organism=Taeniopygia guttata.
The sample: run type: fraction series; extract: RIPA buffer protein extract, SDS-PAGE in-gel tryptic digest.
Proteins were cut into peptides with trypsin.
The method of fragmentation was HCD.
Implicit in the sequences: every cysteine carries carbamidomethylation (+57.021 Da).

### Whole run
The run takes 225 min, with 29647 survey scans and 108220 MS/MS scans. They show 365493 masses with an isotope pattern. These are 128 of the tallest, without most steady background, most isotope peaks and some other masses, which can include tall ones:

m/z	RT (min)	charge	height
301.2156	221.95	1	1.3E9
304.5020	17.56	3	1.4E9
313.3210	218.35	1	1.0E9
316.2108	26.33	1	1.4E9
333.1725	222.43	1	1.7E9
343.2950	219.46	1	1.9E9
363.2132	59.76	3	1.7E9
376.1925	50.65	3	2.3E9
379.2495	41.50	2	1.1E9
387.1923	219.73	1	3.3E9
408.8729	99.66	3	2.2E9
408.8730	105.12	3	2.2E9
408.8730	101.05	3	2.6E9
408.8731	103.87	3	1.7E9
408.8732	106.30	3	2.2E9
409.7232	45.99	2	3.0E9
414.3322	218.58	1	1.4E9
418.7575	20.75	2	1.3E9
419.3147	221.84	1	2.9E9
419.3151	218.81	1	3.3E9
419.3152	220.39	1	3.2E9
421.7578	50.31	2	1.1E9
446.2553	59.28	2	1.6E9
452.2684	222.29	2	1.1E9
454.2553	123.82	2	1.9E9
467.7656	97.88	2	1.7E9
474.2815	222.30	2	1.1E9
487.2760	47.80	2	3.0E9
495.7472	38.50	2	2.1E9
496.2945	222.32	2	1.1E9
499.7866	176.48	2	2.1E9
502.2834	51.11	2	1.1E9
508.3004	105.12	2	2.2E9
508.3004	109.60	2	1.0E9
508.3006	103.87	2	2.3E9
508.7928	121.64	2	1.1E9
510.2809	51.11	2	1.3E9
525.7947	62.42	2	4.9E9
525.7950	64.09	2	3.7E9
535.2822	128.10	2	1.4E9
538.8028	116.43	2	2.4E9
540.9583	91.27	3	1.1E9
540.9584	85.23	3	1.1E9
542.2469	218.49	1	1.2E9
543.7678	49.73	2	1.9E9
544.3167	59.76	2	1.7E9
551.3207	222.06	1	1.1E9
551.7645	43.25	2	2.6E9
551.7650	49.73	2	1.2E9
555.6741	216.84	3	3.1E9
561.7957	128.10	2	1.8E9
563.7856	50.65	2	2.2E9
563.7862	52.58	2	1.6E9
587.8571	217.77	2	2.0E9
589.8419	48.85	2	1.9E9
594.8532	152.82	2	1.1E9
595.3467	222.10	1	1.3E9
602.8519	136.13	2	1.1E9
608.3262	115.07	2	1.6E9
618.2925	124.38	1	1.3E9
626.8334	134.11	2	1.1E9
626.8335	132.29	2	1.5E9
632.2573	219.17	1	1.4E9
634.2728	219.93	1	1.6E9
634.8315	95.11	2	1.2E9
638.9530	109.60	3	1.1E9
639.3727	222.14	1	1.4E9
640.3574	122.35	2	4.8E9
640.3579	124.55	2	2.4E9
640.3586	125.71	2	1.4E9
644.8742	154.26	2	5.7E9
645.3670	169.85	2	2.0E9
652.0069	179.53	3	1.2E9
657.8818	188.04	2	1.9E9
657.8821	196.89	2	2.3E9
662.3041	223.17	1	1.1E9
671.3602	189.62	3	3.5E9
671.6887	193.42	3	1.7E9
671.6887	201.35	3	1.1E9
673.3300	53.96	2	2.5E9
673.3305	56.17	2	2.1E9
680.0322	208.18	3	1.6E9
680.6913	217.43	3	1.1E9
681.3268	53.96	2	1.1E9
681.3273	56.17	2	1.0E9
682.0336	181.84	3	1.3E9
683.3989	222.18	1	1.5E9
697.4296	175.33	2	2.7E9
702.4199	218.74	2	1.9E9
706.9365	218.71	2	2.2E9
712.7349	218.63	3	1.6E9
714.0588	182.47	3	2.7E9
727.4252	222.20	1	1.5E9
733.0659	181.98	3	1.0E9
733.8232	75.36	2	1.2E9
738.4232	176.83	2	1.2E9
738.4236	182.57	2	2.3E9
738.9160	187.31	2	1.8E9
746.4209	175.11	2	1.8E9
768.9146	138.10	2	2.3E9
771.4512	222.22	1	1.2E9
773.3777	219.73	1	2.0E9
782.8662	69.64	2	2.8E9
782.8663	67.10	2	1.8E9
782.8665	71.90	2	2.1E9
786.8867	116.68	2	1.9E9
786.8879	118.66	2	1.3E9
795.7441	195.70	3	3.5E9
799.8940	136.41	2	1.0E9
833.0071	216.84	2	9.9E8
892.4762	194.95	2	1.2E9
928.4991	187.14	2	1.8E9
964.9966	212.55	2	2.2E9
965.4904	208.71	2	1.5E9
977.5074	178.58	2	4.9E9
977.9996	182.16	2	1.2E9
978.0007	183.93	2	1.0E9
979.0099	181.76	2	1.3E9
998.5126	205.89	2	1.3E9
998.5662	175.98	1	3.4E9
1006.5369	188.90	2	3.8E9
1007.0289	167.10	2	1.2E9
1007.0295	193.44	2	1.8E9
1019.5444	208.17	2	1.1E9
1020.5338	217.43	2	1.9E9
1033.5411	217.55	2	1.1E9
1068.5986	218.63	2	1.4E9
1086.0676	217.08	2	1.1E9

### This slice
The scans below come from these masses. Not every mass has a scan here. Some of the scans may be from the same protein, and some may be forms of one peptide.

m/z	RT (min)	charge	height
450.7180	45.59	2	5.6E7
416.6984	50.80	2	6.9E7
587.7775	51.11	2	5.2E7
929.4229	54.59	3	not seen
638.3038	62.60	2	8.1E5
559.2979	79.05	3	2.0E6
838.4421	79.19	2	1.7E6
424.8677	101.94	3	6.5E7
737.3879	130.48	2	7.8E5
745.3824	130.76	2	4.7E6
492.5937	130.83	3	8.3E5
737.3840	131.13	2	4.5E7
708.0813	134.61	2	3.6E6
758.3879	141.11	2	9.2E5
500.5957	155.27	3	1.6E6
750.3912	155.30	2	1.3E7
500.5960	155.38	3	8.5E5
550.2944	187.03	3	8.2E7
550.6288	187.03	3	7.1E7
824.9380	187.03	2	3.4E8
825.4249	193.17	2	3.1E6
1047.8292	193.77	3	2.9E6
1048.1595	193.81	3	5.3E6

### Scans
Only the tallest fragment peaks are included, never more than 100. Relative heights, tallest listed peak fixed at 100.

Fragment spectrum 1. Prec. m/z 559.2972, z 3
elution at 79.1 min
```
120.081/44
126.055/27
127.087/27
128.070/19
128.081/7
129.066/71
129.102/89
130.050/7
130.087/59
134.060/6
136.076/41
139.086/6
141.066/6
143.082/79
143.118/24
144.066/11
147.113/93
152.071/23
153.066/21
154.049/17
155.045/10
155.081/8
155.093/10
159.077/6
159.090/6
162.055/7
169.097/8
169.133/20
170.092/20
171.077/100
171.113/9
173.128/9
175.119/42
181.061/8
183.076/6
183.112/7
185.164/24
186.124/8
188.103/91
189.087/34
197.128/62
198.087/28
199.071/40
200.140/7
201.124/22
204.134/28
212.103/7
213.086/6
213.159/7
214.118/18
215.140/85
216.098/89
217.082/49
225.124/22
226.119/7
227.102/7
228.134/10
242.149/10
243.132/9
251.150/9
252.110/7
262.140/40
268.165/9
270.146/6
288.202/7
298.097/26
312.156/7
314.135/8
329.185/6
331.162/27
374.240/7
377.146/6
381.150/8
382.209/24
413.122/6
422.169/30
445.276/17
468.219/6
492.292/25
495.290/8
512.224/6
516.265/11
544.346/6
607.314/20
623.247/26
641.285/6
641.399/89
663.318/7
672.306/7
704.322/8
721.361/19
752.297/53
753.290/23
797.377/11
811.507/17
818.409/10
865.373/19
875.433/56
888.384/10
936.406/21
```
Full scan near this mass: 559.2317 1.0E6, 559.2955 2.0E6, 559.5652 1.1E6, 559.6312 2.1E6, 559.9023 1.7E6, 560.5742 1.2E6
What each peak is: y1 +K 147.11 | y3 +NL 374.24 | y4 +A 445.28 | y5 +V 544.35 | y6 +P 641.40 | y8 +AV 811.51 | b2 +NH 252.11 | b3 +E 381.15 | b5 +NQ 623.25 | b6 +E 752.30 | b7 +I 865.37 | b8 +A 936.41 | y1-H2O 129.10 | y1-NH3 130.09
Ranked matches:
#1 NHENQEIAVPVANLK (confidence 99%)
Source protein: Nucleoplasmin-3 (NPM3, H0ZI50)

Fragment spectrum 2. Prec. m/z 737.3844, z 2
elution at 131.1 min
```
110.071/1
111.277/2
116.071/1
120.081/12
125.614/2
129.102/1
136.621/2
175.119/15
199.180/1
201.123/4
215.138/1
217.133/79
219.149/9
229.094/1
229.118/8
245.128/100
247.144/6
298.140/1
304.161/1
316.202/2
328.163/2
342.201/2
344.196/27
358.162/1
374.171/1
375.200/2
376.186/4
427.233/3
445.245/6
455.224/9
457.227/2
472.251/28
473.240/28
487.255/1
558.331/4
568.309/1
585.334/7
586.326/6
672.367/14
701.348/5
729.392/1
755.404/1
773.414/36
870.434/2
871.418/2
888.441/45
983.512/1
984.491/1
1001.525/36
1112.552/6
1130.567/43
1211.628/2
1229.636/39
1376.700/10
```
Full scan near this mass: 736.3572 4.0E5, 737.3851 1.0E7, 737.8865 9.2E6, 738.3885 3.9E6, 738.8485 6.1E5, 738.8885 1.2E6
What each peak is: y1 +R 175.12 | y2 +E 304.16 | y3 +A 375.20 | y4 +P 472.25 | y5 +L 585.33 | y6 +S 672.37 | y7 +T 773.41 | y8 +D 888.44 | y9 +L 1001.53 | y10 +E 1130.57 | y11 +V 1229.64 | y12 +F 1376.70 | b2 +PF 245.13 | b3 +V 344.20 | b4 +E 473.24 | b5 +L 586.33 | b6 +D 701.35 | y7-H2O 755.40 | y8-H2O 870.43 | y9-H2O 983.51 | y10-H2O 1112.55 | y11-H2O 1211.63 | b4-H2O 455.22 | b5-H2O 568.31 | b8-H2O 871.42 | a2 217.13 | a3 316.20 | a4 445.25 | a5 558.33 | int. SL 201.12 | int. FV-CO 219.15 | int. VE 229.12 | int. FV 247.14 | int. PAE 298.14 | int. VEL 342.20 | int. ELD 358.16 | int. FVE 376.19 | int. VELD 457.23 | imm F 120.08
Ranked matches:
#1 PFVELDTSLPAER (confidence 99%)
Source protein: D-dopachrome decarboxylase (B5G0R8)

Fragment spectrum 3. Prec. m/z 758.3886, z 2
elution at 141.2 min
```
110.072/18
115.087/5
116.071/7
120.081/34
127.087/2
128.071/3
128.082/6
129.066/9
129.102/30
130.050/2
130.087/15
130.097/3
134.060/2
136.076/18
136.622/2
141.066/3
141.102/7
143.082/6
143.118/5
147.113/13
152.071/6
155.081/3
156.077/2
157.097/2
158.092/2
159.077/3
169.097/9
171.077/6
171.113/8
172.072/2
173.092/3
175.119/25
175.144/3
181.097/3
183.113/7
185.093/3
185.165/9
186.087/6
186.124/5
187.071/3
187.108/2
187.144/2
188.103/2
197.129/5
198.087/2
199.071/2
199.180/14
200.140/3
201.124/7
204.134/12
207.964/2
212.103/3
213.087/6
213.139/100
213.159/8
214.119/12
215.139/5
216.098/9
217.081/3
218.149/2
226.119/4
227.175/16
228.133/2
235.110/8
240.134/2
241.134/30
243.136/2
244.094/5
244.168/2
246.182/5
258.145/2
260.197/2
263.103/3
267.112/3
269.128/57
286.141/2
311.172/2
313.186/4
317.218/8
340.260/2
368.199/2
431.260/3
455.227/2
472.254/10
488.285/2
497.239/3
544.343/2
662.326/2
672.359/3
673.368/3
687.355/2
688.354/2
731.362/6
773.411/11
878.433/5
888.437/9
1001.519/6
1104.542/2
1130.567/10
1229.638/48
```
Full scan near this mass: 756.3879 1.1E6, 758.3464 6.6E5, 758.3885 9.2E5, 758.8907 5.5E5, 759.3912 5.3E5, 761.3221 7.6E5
Compared with scan 2, this peptide measures about 42.01 Da heavier. Recurring here: scan 2's y1, y4, y6, y7, y8, y9, y10 and y11.
What each peak is: y1 +R 175.12 | y4 +PAE 472.25 | y6 +SL 672.36 | y7 +T 773.41 | y8 +D 888.44 | y9 +L 1001.52 | y10 +E 1130.57 | y11 +V 1229.64 | y1-NH3 158.09 | y4-NH3 455.23 | b2-H2O 269.13 | b3-H2O 368.20 | b4-H2O 497.24 | imm F 120.08
Ranked matches:
#1 [Acetyl]-PFVELDTSLPAER (confidence 99%)
Source protein: D-dopachrome decarboxylase (B5G0R8)

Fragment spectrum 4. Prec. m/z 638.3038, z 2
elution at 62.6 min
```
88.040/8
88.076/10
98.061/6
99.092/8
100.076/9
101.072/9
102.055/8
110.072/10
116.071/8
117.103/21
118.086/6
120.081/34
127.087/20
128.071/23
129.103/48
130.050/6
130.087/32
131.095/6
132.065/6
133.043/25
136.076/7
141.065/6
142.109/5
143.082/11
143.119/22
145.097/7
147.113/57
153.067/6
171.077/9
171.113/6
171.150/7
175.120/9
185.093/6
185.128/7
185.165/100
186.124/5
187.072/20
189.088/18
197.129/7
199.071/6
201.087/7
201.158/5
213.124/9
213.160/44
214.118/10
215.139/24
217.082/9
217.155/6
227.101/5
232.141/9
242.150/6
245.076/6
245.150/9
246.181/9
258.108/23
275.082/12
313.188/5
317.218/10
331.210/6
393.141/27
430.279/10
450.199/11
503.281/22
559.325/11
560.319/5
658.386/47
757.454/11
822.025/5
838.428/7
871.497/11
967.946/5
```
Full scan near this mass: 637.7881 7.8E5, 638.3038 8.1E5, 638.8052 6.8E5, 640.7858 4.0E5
What each peak is: y1 +R 175.12 | y2 +G 232.14 | y3 +V 331.21 | y4 +V 430.28 | y5 +E 559.33 | y6 +V 658.39 | y7 +V 757.45 | y8 +N 871.50 | b2 +DE 245.08 | a1 88.04 | a2 217.08 | imm E 102.06 | imm C(cam) 133.04
Ranked matches:
#1 DECNVVEVVGR (confidence 90%)
Source protein: Nucleoplasmin-3 (NPM3, H0ZI50)

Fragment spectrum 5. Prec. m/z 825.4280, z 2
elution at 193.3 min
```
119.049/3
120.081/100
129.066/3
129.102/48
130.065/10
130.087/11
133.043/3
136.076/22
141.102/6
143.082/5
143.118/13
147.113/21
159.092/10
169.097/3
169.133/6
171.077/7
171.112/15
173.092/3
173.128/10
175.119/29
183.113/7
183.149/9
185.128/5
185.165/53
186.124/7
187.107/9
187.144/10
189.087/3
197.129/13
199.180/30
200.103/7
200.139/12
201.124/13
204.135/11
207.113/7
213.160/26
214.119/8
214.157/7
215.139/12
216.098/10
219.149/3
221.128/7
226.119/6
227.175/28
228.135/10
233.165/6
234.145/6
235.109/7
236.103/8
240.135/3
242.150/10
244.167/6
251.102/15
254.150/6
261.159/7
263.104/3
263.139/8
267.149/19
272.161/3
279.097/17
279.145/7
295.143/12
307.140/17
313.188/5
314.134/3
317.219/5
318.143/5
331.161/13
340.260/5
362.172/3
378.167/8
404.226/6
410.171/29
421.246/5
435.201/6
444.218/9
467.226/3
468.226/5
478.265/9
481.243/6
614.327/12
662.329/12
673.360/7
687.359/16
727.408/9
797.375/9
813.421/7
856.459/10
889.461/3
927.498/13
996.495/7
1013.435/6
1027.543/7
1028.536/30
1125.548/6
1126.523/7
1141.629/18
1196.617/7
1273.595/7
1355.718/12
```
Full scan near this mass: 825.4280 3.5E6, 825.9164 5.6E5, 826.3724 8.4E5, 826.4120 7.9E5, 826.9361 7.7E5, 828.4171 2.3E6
What each peak is: y1 +R 175.12 | y4 +GPD 444.22 | y6 +GL 614.33 | y7 +L 727.41 | y8 +Q[Deamidated] 856.46 | y9 +A 927.50 | y10 +T 1028.54 | y11 +L 1141.63 | y13 +DV 1355.72 | b2 +FF 295.14 | b3 +D 410.17 | a2 267.15 | int. GLG 228.14 | int. FDV 362.17 | imm F 120.08
Ranked matches:
#1 FFDVLTAQ[Deamidated]LGLGPDR (confidence 99%)
Source protein: a variant or close relative of D-dopachrome decarboxylase (B5G0R8)

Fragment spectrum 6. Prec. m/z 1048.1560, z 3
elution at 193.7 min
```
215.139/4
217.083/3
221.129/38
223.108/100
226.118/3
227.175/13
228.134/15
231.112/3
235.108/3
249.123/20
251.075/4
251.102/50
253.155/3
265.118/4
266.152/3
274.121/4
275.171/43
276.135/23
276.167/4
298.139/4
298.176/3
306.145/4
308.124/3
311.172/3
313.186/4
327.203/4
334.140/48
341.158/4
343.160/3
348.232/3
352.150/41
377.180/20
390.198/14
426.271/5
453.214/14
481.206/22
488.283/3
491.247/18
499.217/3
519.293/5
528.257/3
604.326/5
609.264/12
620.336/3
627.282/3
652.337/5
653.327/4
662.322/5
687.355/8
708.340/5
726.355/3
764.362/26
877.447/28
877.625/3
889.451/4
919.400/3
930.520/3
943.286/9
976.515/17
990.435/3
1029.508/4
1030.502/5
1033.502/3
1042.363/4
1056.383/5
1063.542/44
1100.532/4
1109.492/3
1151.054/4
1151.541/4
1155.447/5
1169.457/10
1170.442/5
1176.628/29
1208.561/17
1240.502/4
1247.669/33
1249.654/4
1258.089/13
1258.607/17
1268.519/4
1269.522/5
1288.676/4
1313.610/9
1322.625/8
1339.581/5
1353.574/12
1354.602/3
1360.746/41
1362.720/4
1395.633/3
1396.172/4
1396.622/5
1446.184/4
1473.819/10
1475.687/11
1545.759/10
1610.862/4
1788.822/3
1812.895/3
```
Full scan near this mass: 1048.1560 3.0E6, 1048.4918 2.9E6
What each peak is: y3 +GAK 275.17 | y4 +D 390.20 | y5 +T 491.25 | y6 +L 604.33 | y7 +C 764.36 | y8 +I 877.45 | y9 +V 976.52 | y10 +S 1063.54 | y11 +L 1176.63 | y12 +A 1247.67 | y13 +L 1360.75 | y14 +I 1473.82 | y21++ 1151.05 | y22++ +D 1208.56 | y23++ +V 1258.09 | y26++ +TFQ 1446.18 | b2 +SY 251.10 | b3 +T 352.15 | b4 +F 499.22 | b5 +Q 627.28 | b6 +V 726.36 | y24-NH3++ 1313.61 | b3-H2O 334.14 | b4-H2O 481.21 | b5-H2O 609.26 | b6-H2O 708.34 | a2 223.11 | int. LT 215.14 | int. TD 217.08 | int. TF-CO 221.13 | int. IL 227.18 | int. QV 228.13 | int. TF-H2O 231.11 | int. TF 249.12 | int. YT 265.12 | int. IC 274.12 | int. FQ 276.14 | int. QVD 343.16 | int. TFQ 377.18
Ranked matches:
#1 SYTFQVDEEDDSDHILALSVICLTDGAK as its M+1 isotope (confidence 99%)
Source protein: Nucleoplasmin-3 (NPM3, H0ZI50)

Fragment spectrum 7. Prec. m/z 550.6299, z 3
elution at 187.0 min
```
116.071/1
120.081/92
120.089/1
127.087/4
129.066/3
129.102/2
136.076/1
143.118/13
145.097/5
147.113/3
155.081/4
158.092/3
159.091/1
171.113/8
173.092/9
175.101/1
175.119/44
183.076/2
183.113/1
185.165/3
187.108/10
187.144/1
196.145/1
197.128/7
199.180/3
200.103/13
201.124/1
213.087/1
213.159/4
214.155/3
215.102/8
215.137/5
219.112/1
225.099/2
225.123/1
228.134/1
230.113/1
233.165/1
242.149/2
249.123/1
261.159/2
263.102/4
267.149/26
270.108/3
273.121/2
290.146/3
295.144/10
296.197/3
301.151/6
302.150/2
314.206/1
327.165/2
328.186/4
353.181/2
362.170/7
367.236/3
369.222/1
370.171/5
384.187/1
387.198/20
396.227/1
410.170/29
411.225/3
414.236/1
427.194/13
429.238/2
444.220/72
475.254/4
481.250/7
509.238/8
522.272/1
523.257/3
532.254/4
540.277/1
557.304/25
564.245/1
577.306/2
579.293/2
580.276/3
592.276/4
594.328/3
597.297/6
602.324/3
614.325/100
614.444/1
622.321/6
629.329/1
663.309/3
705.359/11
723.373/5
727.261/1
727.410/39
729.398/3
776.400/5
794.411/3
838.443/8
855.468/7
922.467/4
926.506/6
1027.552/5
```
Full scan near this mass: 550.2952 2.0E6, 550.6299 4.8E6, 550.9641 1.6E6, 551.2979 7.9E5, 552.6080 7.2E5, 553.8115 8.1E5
What each peak is: y1 +R 175.12 | y2 +D 290.15 | y3 +P 387.20 | y4 +G 444.22 | y5 +L 557.30 | y6 +G 614.33 | y7 +L 727.41 | y8 +Q 855.47 | y9 +A 926.51 | y10 +T 1027.55 | b2 +FF 295.14 | b3 +D 410.17 | b4 +V 509.24 | b5 +L 622.32 | b6 +T 723.37 | b7 +A 794.41 | b8 +Q 922.47 | y1-NH3 158.09 | y2-NH3 273.12 | y3-NH3 370.17 | y4-NH3 427.19 | y5-NH3 540.28 | y6-NH3 597.30 | y8-NH3 838.44 | b6-H2O 705.36 | b7-H2O 776.40 | a2 267.15 | a5 594.33 | int. GP-CO 127.09 | int. LG-CO 143.12 | int. TA-CO 145.10 | int. GP 155.08 | int. LG 171.11 | int. TA 173.09 | int. VL-CO 185.17 | int. DV-CO 187.11 | int. LT-CO 187.14 | int. LT-H2O 197.13 | int. AQ 200.10 | int. PD 213.09 | int. VL 213.16 | int. QL-CO 214.16 | int. DV 215.10 | int. LT 215.14 | int. GLG 228.13 | int. QL 242.15 | int. FD 263.10 | int. GPD 270.11 | int. VLT-H2O 296.20 | int. TAQ 301.15 | int. VLT 314.21 | int. DVL 328.19 | int. FDV 362.17 | int. LTAQ 414.24 | int. FDVL 475.25 | imm F 120.08
Ranked matches:
#1 FFDVLTAQLGLGPDR as its M+1 isotope (confidence 99%)
Source protein: a variant or close relative of D-dopachrome decarboxylase (B5G0R8)

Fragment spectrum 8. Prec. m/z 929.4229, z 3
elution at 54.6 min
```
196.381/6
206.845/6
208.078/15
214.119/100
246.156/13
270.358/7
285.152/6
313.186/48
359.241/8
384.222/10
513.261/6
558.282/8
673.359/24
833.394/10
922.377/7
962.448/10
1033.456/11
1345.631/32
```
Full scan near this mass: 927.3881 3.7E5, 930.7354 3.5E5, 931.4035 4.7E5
What each peak is: none made
Ranked matches: no peptide assigned

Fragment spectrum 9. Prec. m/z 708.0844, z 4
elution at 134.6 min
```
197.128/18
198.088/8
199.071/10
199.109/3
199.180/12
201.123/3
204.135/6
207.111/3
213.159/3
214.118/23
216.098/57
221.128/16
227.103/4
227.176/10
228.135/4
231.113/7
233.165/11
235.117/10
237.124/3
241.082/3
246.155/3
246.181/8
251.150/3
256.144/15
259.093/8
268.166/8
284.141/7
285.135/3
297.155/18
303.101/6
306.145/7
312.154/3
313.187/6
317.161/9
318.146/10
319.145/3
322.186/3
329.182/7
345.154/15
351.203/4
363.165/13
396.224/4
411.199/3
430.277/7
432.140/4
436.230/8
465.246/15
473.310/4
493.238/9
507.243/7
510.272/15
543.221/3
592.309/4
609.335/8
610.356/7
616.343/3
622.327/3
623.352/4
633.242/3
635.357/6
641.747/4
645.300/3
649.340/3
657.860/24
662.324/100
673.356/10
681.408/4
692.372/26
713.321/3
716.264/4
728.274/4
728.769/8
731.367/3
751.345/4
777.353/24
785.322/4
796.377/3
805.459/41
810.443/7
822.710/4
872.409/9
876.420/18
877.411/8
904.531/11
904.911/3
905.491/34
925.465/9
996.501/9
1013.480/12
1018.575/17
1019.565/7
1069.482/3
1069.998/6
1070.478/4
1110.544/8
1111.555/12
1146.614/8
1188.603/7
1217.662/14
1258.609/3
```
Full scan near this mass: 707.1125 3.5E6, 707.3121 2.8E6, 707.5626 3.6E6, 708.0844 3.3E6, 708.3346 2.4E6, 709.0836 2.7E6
What each peak is: none made
Ranked matches: no confident match
Several fragments fit a peptide of similar m/z: VPAQNVLGGLGGGFK, charge 2, m/z 707.40; its peaks: b2 197.13 | b3 268.17 | y3 351.20 | b4 396.22 | y5 465.25 | b6 609.34 | y8 692.37 | y9 805.46 | y10 904.53 | y11 1018.58 | y13 1217.66

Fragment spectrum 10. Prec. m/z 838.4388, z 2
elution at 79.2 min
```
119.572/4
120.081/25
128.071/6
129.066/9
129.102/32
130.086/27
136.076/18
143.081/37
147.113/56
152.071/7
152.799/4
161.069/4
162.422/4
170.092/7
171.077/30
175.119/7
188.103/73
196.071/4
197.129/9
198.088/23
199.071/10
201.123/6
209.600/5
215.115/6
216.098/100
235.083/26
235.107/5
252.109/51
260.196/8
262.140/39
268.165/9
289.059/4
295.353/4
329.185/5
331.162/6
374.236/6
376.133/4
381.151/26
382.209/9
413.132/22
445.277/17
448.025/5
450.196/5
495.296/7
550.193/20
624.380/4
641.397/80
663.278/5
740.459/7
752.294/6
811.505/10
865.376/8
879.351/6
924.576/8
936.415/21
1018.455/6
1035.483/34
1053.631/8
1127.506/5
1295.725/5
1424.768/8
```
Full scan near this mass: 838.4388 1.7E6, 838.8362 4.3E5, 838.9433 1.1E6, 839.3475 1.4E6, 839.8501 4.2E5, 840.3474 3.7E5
The same neutral mass as scan 1, in a different charge state and at about the same time. Shared peaks include scan 1's b6, b7, b8, y1, y3, y4, y6 and y8.
What each peak is: y1 +K 147.11 | y2 +L 260.20 | y3 +N 374.24 | y4 +A 445.28 | y6 +PV 641.40 | y7 +V 740.46 | y8 +A 811.51 | y9 +I 924.58 | y10 +E 1053.63 | y12 +NQ 1295.73 | y13 +E 1424.77 | b2 +NH 252.11 | b3 +E 381.15 | b6 +NQE 752.29 | b7 +I 865.38 | b8 +A 936.42 | b9 +V 1035.48 | y1-H2O 129.10 | y1-NH3 130.09 | b2-NH3 235.08 | b9-NH3 1018.46 | int. VP 197.13 | int. AVP 268.17 | int. PVAN 382.21
Ranked matches:
#1 NHENQEIAVPVANLK (confidence 99%)
Source protein: Nucleoplasmin-3 (NPM3, H0ZI50)

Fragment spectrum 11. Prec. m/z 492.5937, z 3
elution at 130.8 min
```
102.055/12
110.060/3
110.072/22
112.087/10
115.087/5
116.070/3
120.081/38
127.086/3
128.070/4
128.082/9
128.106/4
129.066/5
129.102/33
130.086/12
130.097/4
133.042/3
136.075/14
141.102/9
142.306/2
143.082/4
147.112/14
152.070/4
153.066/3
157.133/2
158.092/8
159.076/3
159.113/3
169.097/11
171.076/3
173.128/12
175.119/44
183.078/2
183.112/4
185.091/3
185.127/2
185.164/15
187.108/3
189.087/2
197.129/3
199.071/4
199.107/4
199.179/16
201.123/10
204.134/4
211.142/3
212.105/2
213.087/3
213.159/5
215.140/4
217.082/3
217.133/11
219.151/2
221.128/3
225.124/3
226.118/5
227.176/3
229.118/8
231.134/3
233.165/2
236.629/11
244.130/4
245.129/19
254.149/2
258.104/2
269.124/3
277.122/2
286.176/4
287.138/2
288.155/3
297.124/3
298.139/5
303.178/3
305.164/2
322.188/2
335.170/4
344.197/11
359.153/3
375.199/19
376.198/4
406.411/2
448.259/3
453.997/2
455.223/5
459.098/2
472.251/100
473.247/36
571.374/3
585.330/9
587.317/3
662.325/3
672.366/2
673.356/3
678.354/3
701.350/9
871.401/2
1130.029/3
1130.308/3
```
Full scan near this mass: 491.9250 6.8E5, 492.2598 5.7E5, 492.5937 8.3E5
What each peak is: y1 +R 175.12 | y3 +AE 375.20 | y4 +P 472.25 | y4++ 236.63 | y5 +L 585.33 | y6 +S 672.37 | b2 +PF 245.13 | b3 +V 344.20 | b6 +ELD 701.35 | y1-NH3 158.09 | y2-NH3 287.14 | a2 217.13 | a6 673.36 | int. PA-CO 141.10 | int. PA 169.10 | int. TS-H2O 171.08 | int. SL-CO 173.13 | int. SL-H2O 183.11 | int. TS 189.09 | int. DT-H2O 199.07 | int. SL 201.12 | int. LP 211.14 | int. DT 217.08 | int. VE 229.12 | int. PAE 298.14 | imm E 102.06 | imm R-NH3 112.09 | imm F 120.08
Ranked matches:
#1 PFVELDTSLPAER as its M+2 isotope (confidence 99%)
Source protein: D-dopachrome decarboxylase (B5G0R8)

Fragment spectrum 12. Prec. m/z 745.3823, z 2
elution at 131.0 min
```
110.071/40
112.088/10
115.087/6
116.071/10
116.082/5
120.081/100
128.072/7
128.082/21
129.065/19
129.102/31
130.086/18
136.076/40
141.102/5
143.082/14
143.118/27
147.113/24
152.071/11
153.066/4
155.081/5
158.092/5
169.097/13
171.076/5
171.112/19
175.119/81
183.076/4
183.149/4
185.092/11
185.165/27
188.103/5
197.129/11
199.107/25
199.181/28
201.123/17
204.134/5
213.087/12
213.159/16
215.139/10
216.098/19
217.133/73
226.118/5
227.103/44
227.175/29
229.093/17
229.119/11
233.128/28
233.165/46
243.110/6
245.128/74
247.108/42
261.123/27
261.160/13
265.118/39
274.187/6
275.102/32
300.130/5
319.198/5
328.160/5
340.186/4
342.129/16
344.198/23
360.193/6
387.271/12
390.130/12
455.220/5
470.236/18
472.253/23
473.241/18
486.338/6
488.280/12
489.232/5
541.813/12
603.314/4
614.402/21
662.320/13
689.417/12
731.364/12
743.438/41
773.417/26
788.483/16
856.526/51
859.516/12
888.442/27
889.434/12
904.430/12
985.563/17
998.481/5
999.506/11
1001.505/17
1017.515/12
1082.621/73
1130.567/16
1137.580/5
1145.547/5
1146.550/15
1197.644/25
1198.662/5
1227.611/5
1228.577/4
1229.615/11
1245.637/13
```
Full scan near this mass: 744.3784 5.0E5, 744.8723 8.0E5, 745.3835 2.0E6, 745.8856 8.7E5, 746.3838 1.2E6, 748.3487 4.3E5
What each peak is: none made
Ranked matches: no confident match

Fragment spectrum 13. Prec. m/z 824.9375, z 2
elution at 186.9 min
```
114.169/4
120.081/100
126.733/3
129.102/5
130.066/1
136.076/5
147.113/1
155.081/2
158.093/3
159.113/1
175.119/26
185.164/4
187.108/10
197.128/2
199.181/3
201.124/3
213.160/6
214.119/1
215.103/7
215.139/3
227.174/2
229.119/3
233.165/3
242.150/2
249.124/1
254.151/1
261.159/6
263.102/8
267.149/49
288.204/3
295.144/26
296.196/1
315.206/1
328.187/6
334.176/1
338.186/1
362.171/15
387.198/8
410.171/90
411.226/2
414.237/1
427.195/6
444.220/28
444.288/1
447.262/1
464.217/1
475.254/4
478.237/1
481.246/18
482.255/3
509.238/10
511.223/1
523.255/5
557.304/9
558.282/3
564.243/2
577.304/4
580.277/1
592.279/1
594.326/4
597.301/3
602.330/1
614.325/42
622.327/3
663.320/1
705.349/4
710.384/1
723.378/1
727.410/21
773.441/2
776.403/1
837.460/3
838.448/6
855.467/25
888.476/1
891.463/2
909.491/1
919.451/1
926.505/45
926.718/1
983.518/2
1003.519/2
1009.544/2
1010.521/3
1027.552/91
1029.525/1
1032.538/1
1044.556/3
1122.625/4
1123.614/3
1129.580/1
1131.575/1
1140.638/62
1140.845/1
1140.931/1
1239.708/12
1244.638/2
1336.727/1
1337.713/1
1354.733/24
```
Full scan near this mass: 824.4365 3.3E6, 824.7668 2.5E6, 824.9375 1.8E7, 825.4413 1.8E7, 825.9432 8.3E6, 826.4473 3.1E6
Relative to scan 5, the neutral mass is about 0.98 Da lighter. Recurring here: scan 5's b2, b3, y1, y4, y6 and y7. Moved by the same mass: scan 5's y8 to 855.47, y9 to 926.51, y10 to 1027.55, y11 to 1140.64, y13 to 1354.73.
What each peak is: y1 +R 175.12 | y3 +PD 387.20 | y4 +G 444.22 | y5 +L 557.30 | y6 +G 614.33 | y7 +L 727.41 | y8 +Q 855.47 | y9 +A 926.51 | y10 +T 1027.55 | y11 +L 1140.64 | y12 +V 1239.71 | y13 +D 1354.73 | b2 +FF 295.14 | b3 +D 410.17 | b4 +V 509.24 | b5 +L 622.33 | b6 +T 723.38 | y1-NH3 158.09 | y4-NH3 427.20 | y6-NH3 597.30 | y7-NH3 710.38 | y8-H2O 837.46 | y8-NH3 838.45 | y10-H2O 1009.54 | y10-NH3 1010.52 | y11-H2O 1122.63 | y11-NH3 1123.61 | y13-H2O 1336.73 | y13-NH3 1337.71 | b7-H2O 776.40 | a2 267.15 | a4 481.25 | a5 594.33 | int. GP 155.08 | int. VL-CO 185.16 | int. DV-CO 187.11 | int. LT-H2O 197.13 | int. VL 213.16 | int. DV 215.10 | int. LT 215.14 | int. QL 242.15 | int. FD 263.10 | int. DVL 328.19 | int. FDV 362.17 | int. LTAQ 414.24 | int. FDVL 475.25 | imm F 120.08
Ranked matches:
#1 FFDVLTAQLGLGPDR (confidence 99%)
Source protein: a variant or close relative of D-dopachrome decarboxylase (B5G0R8)

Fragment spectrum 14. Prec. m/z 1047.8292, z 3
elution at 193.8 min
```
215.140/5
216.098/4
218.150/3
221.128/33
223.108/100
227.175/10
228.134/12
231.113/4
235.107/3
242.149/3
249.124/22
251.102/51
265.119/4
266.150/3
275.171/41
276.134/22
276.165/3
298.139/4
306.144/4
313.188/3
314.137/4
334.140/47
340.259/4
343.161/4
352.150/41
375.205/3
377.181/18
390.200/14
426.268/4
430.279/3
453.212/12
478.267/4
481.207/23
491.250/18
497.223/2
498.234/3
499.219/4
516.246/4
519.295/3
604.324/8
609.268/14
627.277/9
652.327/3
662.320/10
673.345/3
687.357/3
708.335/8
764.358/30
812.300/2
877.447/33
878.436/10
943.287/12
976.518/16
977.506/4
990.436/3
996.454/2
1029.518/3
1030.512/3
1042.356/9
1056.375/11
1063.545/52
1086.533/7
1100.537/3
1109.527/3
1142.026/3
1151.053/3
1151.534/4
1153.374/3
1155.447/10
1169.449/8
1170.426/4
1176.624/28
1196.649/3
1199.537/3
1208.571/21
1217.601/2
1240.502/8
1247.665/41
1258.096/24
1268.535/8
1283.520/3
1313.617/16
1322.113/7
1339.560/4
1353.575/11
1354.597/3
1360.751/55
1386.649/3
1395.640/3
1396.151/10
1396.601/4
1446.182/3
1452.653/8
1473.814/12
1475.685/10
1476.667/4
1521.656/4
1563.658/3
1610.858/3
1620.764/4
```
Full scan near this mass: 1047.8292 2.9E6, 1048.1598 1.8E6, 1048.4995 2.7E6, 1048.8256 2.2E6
What each peak is: y2 +AK 218.15 | y3 +G 275.17 | y4 +D 390.20 | y5 +T 491.25 | y6 +L 604.32 | y7 +C 764.36 | y8 +I 877.45 | y9 +V 976.52 | y10 +S 1063.55 | y11 +L 1176.62 | y12 +A 1247.67 | y13 +L 1360.75 | y14 +I 1473.81 | y20++ 1086.53 | y21++ +E 1151.05 | y22++ +D 1208.57 | y23++ +V 1258.10 | y24++ +Q 1322.11 | y25++ +F 1395.64 | y26++ +T 1446.18 | b2 +SY 251.10 | b3 +T 352.15 | b4 +F 499.22 | b5 +Q 627.28 | y21-H2O++ 1142.03 | y22-H2O++ 1199.54 | y24-NH3++ 1313.62 | y25-H2O++ 1386.65 | b3-H2O 334.14 | b4-H2O 481.21 | b5-H2O 609.27 | b6-H2O 708.34 | a2 223.11 | int. LT 215.14 | int. TF-CO 221.13 | int. IL 227.18 | int. QV 228.13 | int. TF-H2O 231.11 | int. TF 249.12 | int. YT 265.12 | int. FQ 276.13 | int. QVD 343.16 | int. FQV 375.21 | int. TFQ 377.18 | int. SDHI 453.21 | y25++ 13C 1396.15
Ranked matches:
#1 SYTFQVDEEDDSDHILALSVICLTDGAK (confidence 99%)
Source protein: Nucleoplasmin-3 (NPM3, H0ZI50)

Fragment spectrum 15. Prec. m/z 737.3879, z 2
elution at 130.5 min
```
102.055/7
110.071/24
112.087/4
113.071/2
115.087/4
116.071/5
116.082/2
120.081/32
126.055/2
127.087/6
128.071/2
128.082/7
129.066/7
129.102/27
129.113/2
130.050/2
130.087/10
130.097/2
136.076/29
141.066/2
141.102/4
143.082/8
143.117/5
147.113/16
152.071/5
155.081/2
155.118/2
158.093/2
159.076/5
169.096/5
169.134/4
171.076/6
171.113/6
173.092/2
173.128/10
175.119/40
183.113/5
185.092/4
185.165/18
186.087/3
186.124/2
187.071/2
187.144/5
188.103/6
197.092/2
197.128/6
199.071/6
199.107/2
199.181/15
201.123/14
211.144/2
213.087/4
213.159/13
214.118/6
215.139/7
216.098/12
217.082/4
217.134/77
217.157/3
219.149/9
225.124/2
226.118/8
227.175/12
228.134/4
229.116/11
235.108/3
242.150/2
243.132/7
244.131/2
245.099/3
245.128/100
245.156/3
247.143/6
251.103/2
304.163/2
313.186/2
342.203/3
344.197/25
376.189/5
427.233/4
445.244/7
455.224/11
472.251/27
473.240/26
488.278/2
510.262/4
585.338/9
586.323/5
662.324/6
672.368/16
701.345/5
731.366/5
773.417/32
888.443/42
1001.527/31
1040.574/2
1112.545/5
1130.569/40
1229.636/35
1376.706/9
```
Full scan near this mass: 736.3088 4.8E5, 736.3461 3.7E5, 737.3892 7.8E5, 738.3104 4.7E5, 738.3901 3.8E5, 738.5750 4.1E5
Same precursor as scan 2. Shared peaks include that scan's y5, y6, y7, y8, y9, y10, y11 and y12.
What each peak is: y1 +R 175.12 | y2 +E 304.16 | y4 +PA 472.25 | y5 +L 585.34 | y6 +S 672.37 | y7 +T 773.42 | y8 +D 888.44 | y9 +L 1001.53 | y10 +E 1130.57 | y11 +V 1229.64 | y12 +F 1376.71 | b2 +PF 245.13 | b3 +V 344.20 | b4 +E 473.24 | b5 +L 586.32 | b6 +D 701.35 | y1-NH3 158.09 | b4-H2O 455.22 | a2 217.13 | a4 445.24 | int. PA-CO 141.10 | int. PA 169.10 | int. SL-CO 173.13 | int. SL-H2O 183.11 | int. DT-H2O 199.07 | int. SL 201.12 | int. LP 211.14 | int. EL-CO 215.14 | int. DT 217.08 | int. FV-CO 219.15 | int. EL-H2O 225.12 | int. EL 243.13 | int. FV 247.14 | int. VEL 342.20 | int. FVE 376.19 | imm E 102.06 | imm R-NH3 112.09 | imm F 120.08 | imm R 129.11
Ranked matches:
#1 PFVELDTSLPAER (confidence 90%)
Source protein: D-dopachrome decarboxylase (B5G0R8)

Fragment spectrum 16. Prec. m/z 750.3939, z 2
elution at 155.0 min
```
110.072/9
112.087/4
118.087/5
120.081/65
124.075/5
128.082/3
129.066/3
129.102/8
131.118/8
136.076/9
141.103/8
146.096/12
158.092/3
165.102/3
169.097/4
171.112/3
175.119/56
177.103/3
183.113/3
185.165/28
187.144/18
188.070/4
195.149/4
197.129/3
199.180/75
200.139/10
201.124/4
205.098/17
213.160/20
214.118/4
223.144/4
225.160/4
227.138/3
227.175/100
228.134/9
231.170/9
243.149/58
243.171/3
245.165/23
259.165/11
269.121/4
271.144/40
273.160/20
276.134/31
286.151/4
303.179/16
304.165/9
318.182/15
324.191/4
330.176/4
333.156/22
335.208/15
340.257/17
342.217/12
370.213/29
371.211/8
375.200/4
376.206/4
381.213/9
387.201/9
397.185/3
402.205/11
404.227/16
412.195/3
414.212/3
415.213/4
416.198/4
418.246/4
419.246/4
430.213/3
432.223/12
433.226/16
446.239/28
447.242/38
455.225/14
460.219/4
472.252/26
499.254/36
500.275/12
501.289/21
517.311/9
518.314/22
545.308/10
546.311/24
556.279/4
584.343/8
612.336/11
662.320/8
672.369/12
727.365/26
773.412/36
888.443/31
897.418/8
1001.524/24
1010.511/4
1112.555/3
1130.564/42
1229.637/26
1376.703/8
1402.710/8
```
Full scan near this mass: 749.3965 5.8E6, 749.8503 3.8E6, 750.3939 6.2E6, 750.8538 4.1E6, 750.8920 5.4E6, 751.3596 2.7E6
Compared with scan 15, the neutral mass is about 26.01 Da heavier. The peaks in common include scan 15's y4, y6, y7, y8, y9, y10, y11 and y12. Moved by the same mass: scan 15's b2 to 271.14, b3 to 370.21, b4 to 499.25, b5 to 612.34, b6 to 727.37.
What each peak is: y1 +R 175.12 | y2 +E 304.17 | y3 +A 375.20 | y4 +P 472.25 | y6 +SL 672.37 | y7 +T 773.41 | y8 +D 888.44 | y9 +L 1001.52 | y10 +E 1130.56 | y11 +V 1229.64 | y12 +F 1376.70 | b1 +[Delta:H(2)C(2)]-P 124.08 | b2 +F 271.14 | b3 +V 370.21 | b4 +E 499.25 | b5 +L 612.34 | b6 +D 727.37 | y1-NH3 158.09 | y2-H2O 286.15 | y4-NH3 455.23 | y10-H2O 1112.56 | b9-H2O 1010.51 | a2 243.15 | a3 342.22 | a5 584.34 | imm R-NH3 112.09 | imm F 120.08
Ranked matches:
#1 [Delta:H(2)C(2)]-PFVELDTSLPAER (confidence 85%)
#2 another sequence or form (confidence 15%)
Source protein: D-dopachrome decarboxylase (B5G0R8)

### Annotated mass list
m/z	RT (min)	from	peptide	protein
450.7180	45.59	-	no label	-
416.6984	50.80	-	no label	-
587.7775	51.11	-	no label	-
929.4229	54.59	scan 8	no label	-
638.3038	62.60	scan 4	DECNVVEVVGR	NPM3
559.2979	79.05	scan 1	NHENQEIAVPVANLK	NPM3
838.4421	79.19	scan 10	NHENQEIAVPVANLK	NPM3
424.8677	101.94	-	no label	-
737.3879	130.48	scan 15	PFVELDTSLPAER	D-dopachrome decarboxylase (B5G0R8)
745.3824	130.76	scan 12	no label	-
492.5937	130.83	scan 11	PFVELDTSLPAER as its M+2 isotope	D-dopachrome decarboxylase (B5G0R8)
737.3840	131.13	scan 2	PFVELDTSLPAER	D-dopachrome decarboxylase (B5G0R8)
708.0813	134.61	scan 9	no label	-
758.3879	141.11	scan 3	[Acetyl]-PFVELDTSLPAER	D-dopachrome decarboxylase (B5G0R8)
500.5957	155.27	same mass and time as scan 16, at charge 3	[Delta:H(2)C(2)]-PFVELDTSLPAER	D-dopachrome decarboxylase (B5G0R8)
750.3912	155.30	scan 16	[Delta:H(2)C(2)]-PFVELDTSLPAER	D-dopachrome decarboxylase (B5G0R8)
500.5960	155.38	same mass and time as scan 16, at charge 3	[Delta:H(2)C(2)]-PFVELDTSLPAER	D-dopachrome decarboxylase (B5G0R8)
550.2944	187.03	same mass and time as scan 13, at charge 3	FFDVLTAQLGLGPDR	a variant or close relative of D-dopachrome decarboxylase (B5G0R8)
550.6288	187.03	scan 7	FFDVLTAQLGLGPDR as its M+1 isotope	a variant or close relative of D-dopachrome decarboxylase (B5G0R8)
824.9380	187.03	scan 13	FFDVLTAQLGLGPDR	a variant or close relative of D-dopachrome decarboxylase (B5G0R8)
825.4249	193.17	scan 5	FFDVLTAQ[Deamidated]LGLGPDR	a variant or close relative of D-dopachrome decarboxylase (B5G0R8)
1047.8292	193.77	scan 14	SYTFQVDEEDDSDHILALSVICLTDGAK	NPM3
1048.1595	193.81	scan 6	SYTFQVDEEDDSDHILALSVICLTDGAK as its M+1 isotope	NPM3

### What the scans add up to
- Scans 1, 4, 6, 10 and 14: 3 peptides of Nucleoplasmin-3 (NPM3, H0ZI50). These scans cover residues 82-135 of its 202 residues.
- Scans 2, 3, 5, 7, 11, 13, 15 and 16: 2 peptides of D-dopachrome decarboxylase (B5G0R8) or of its close relatives.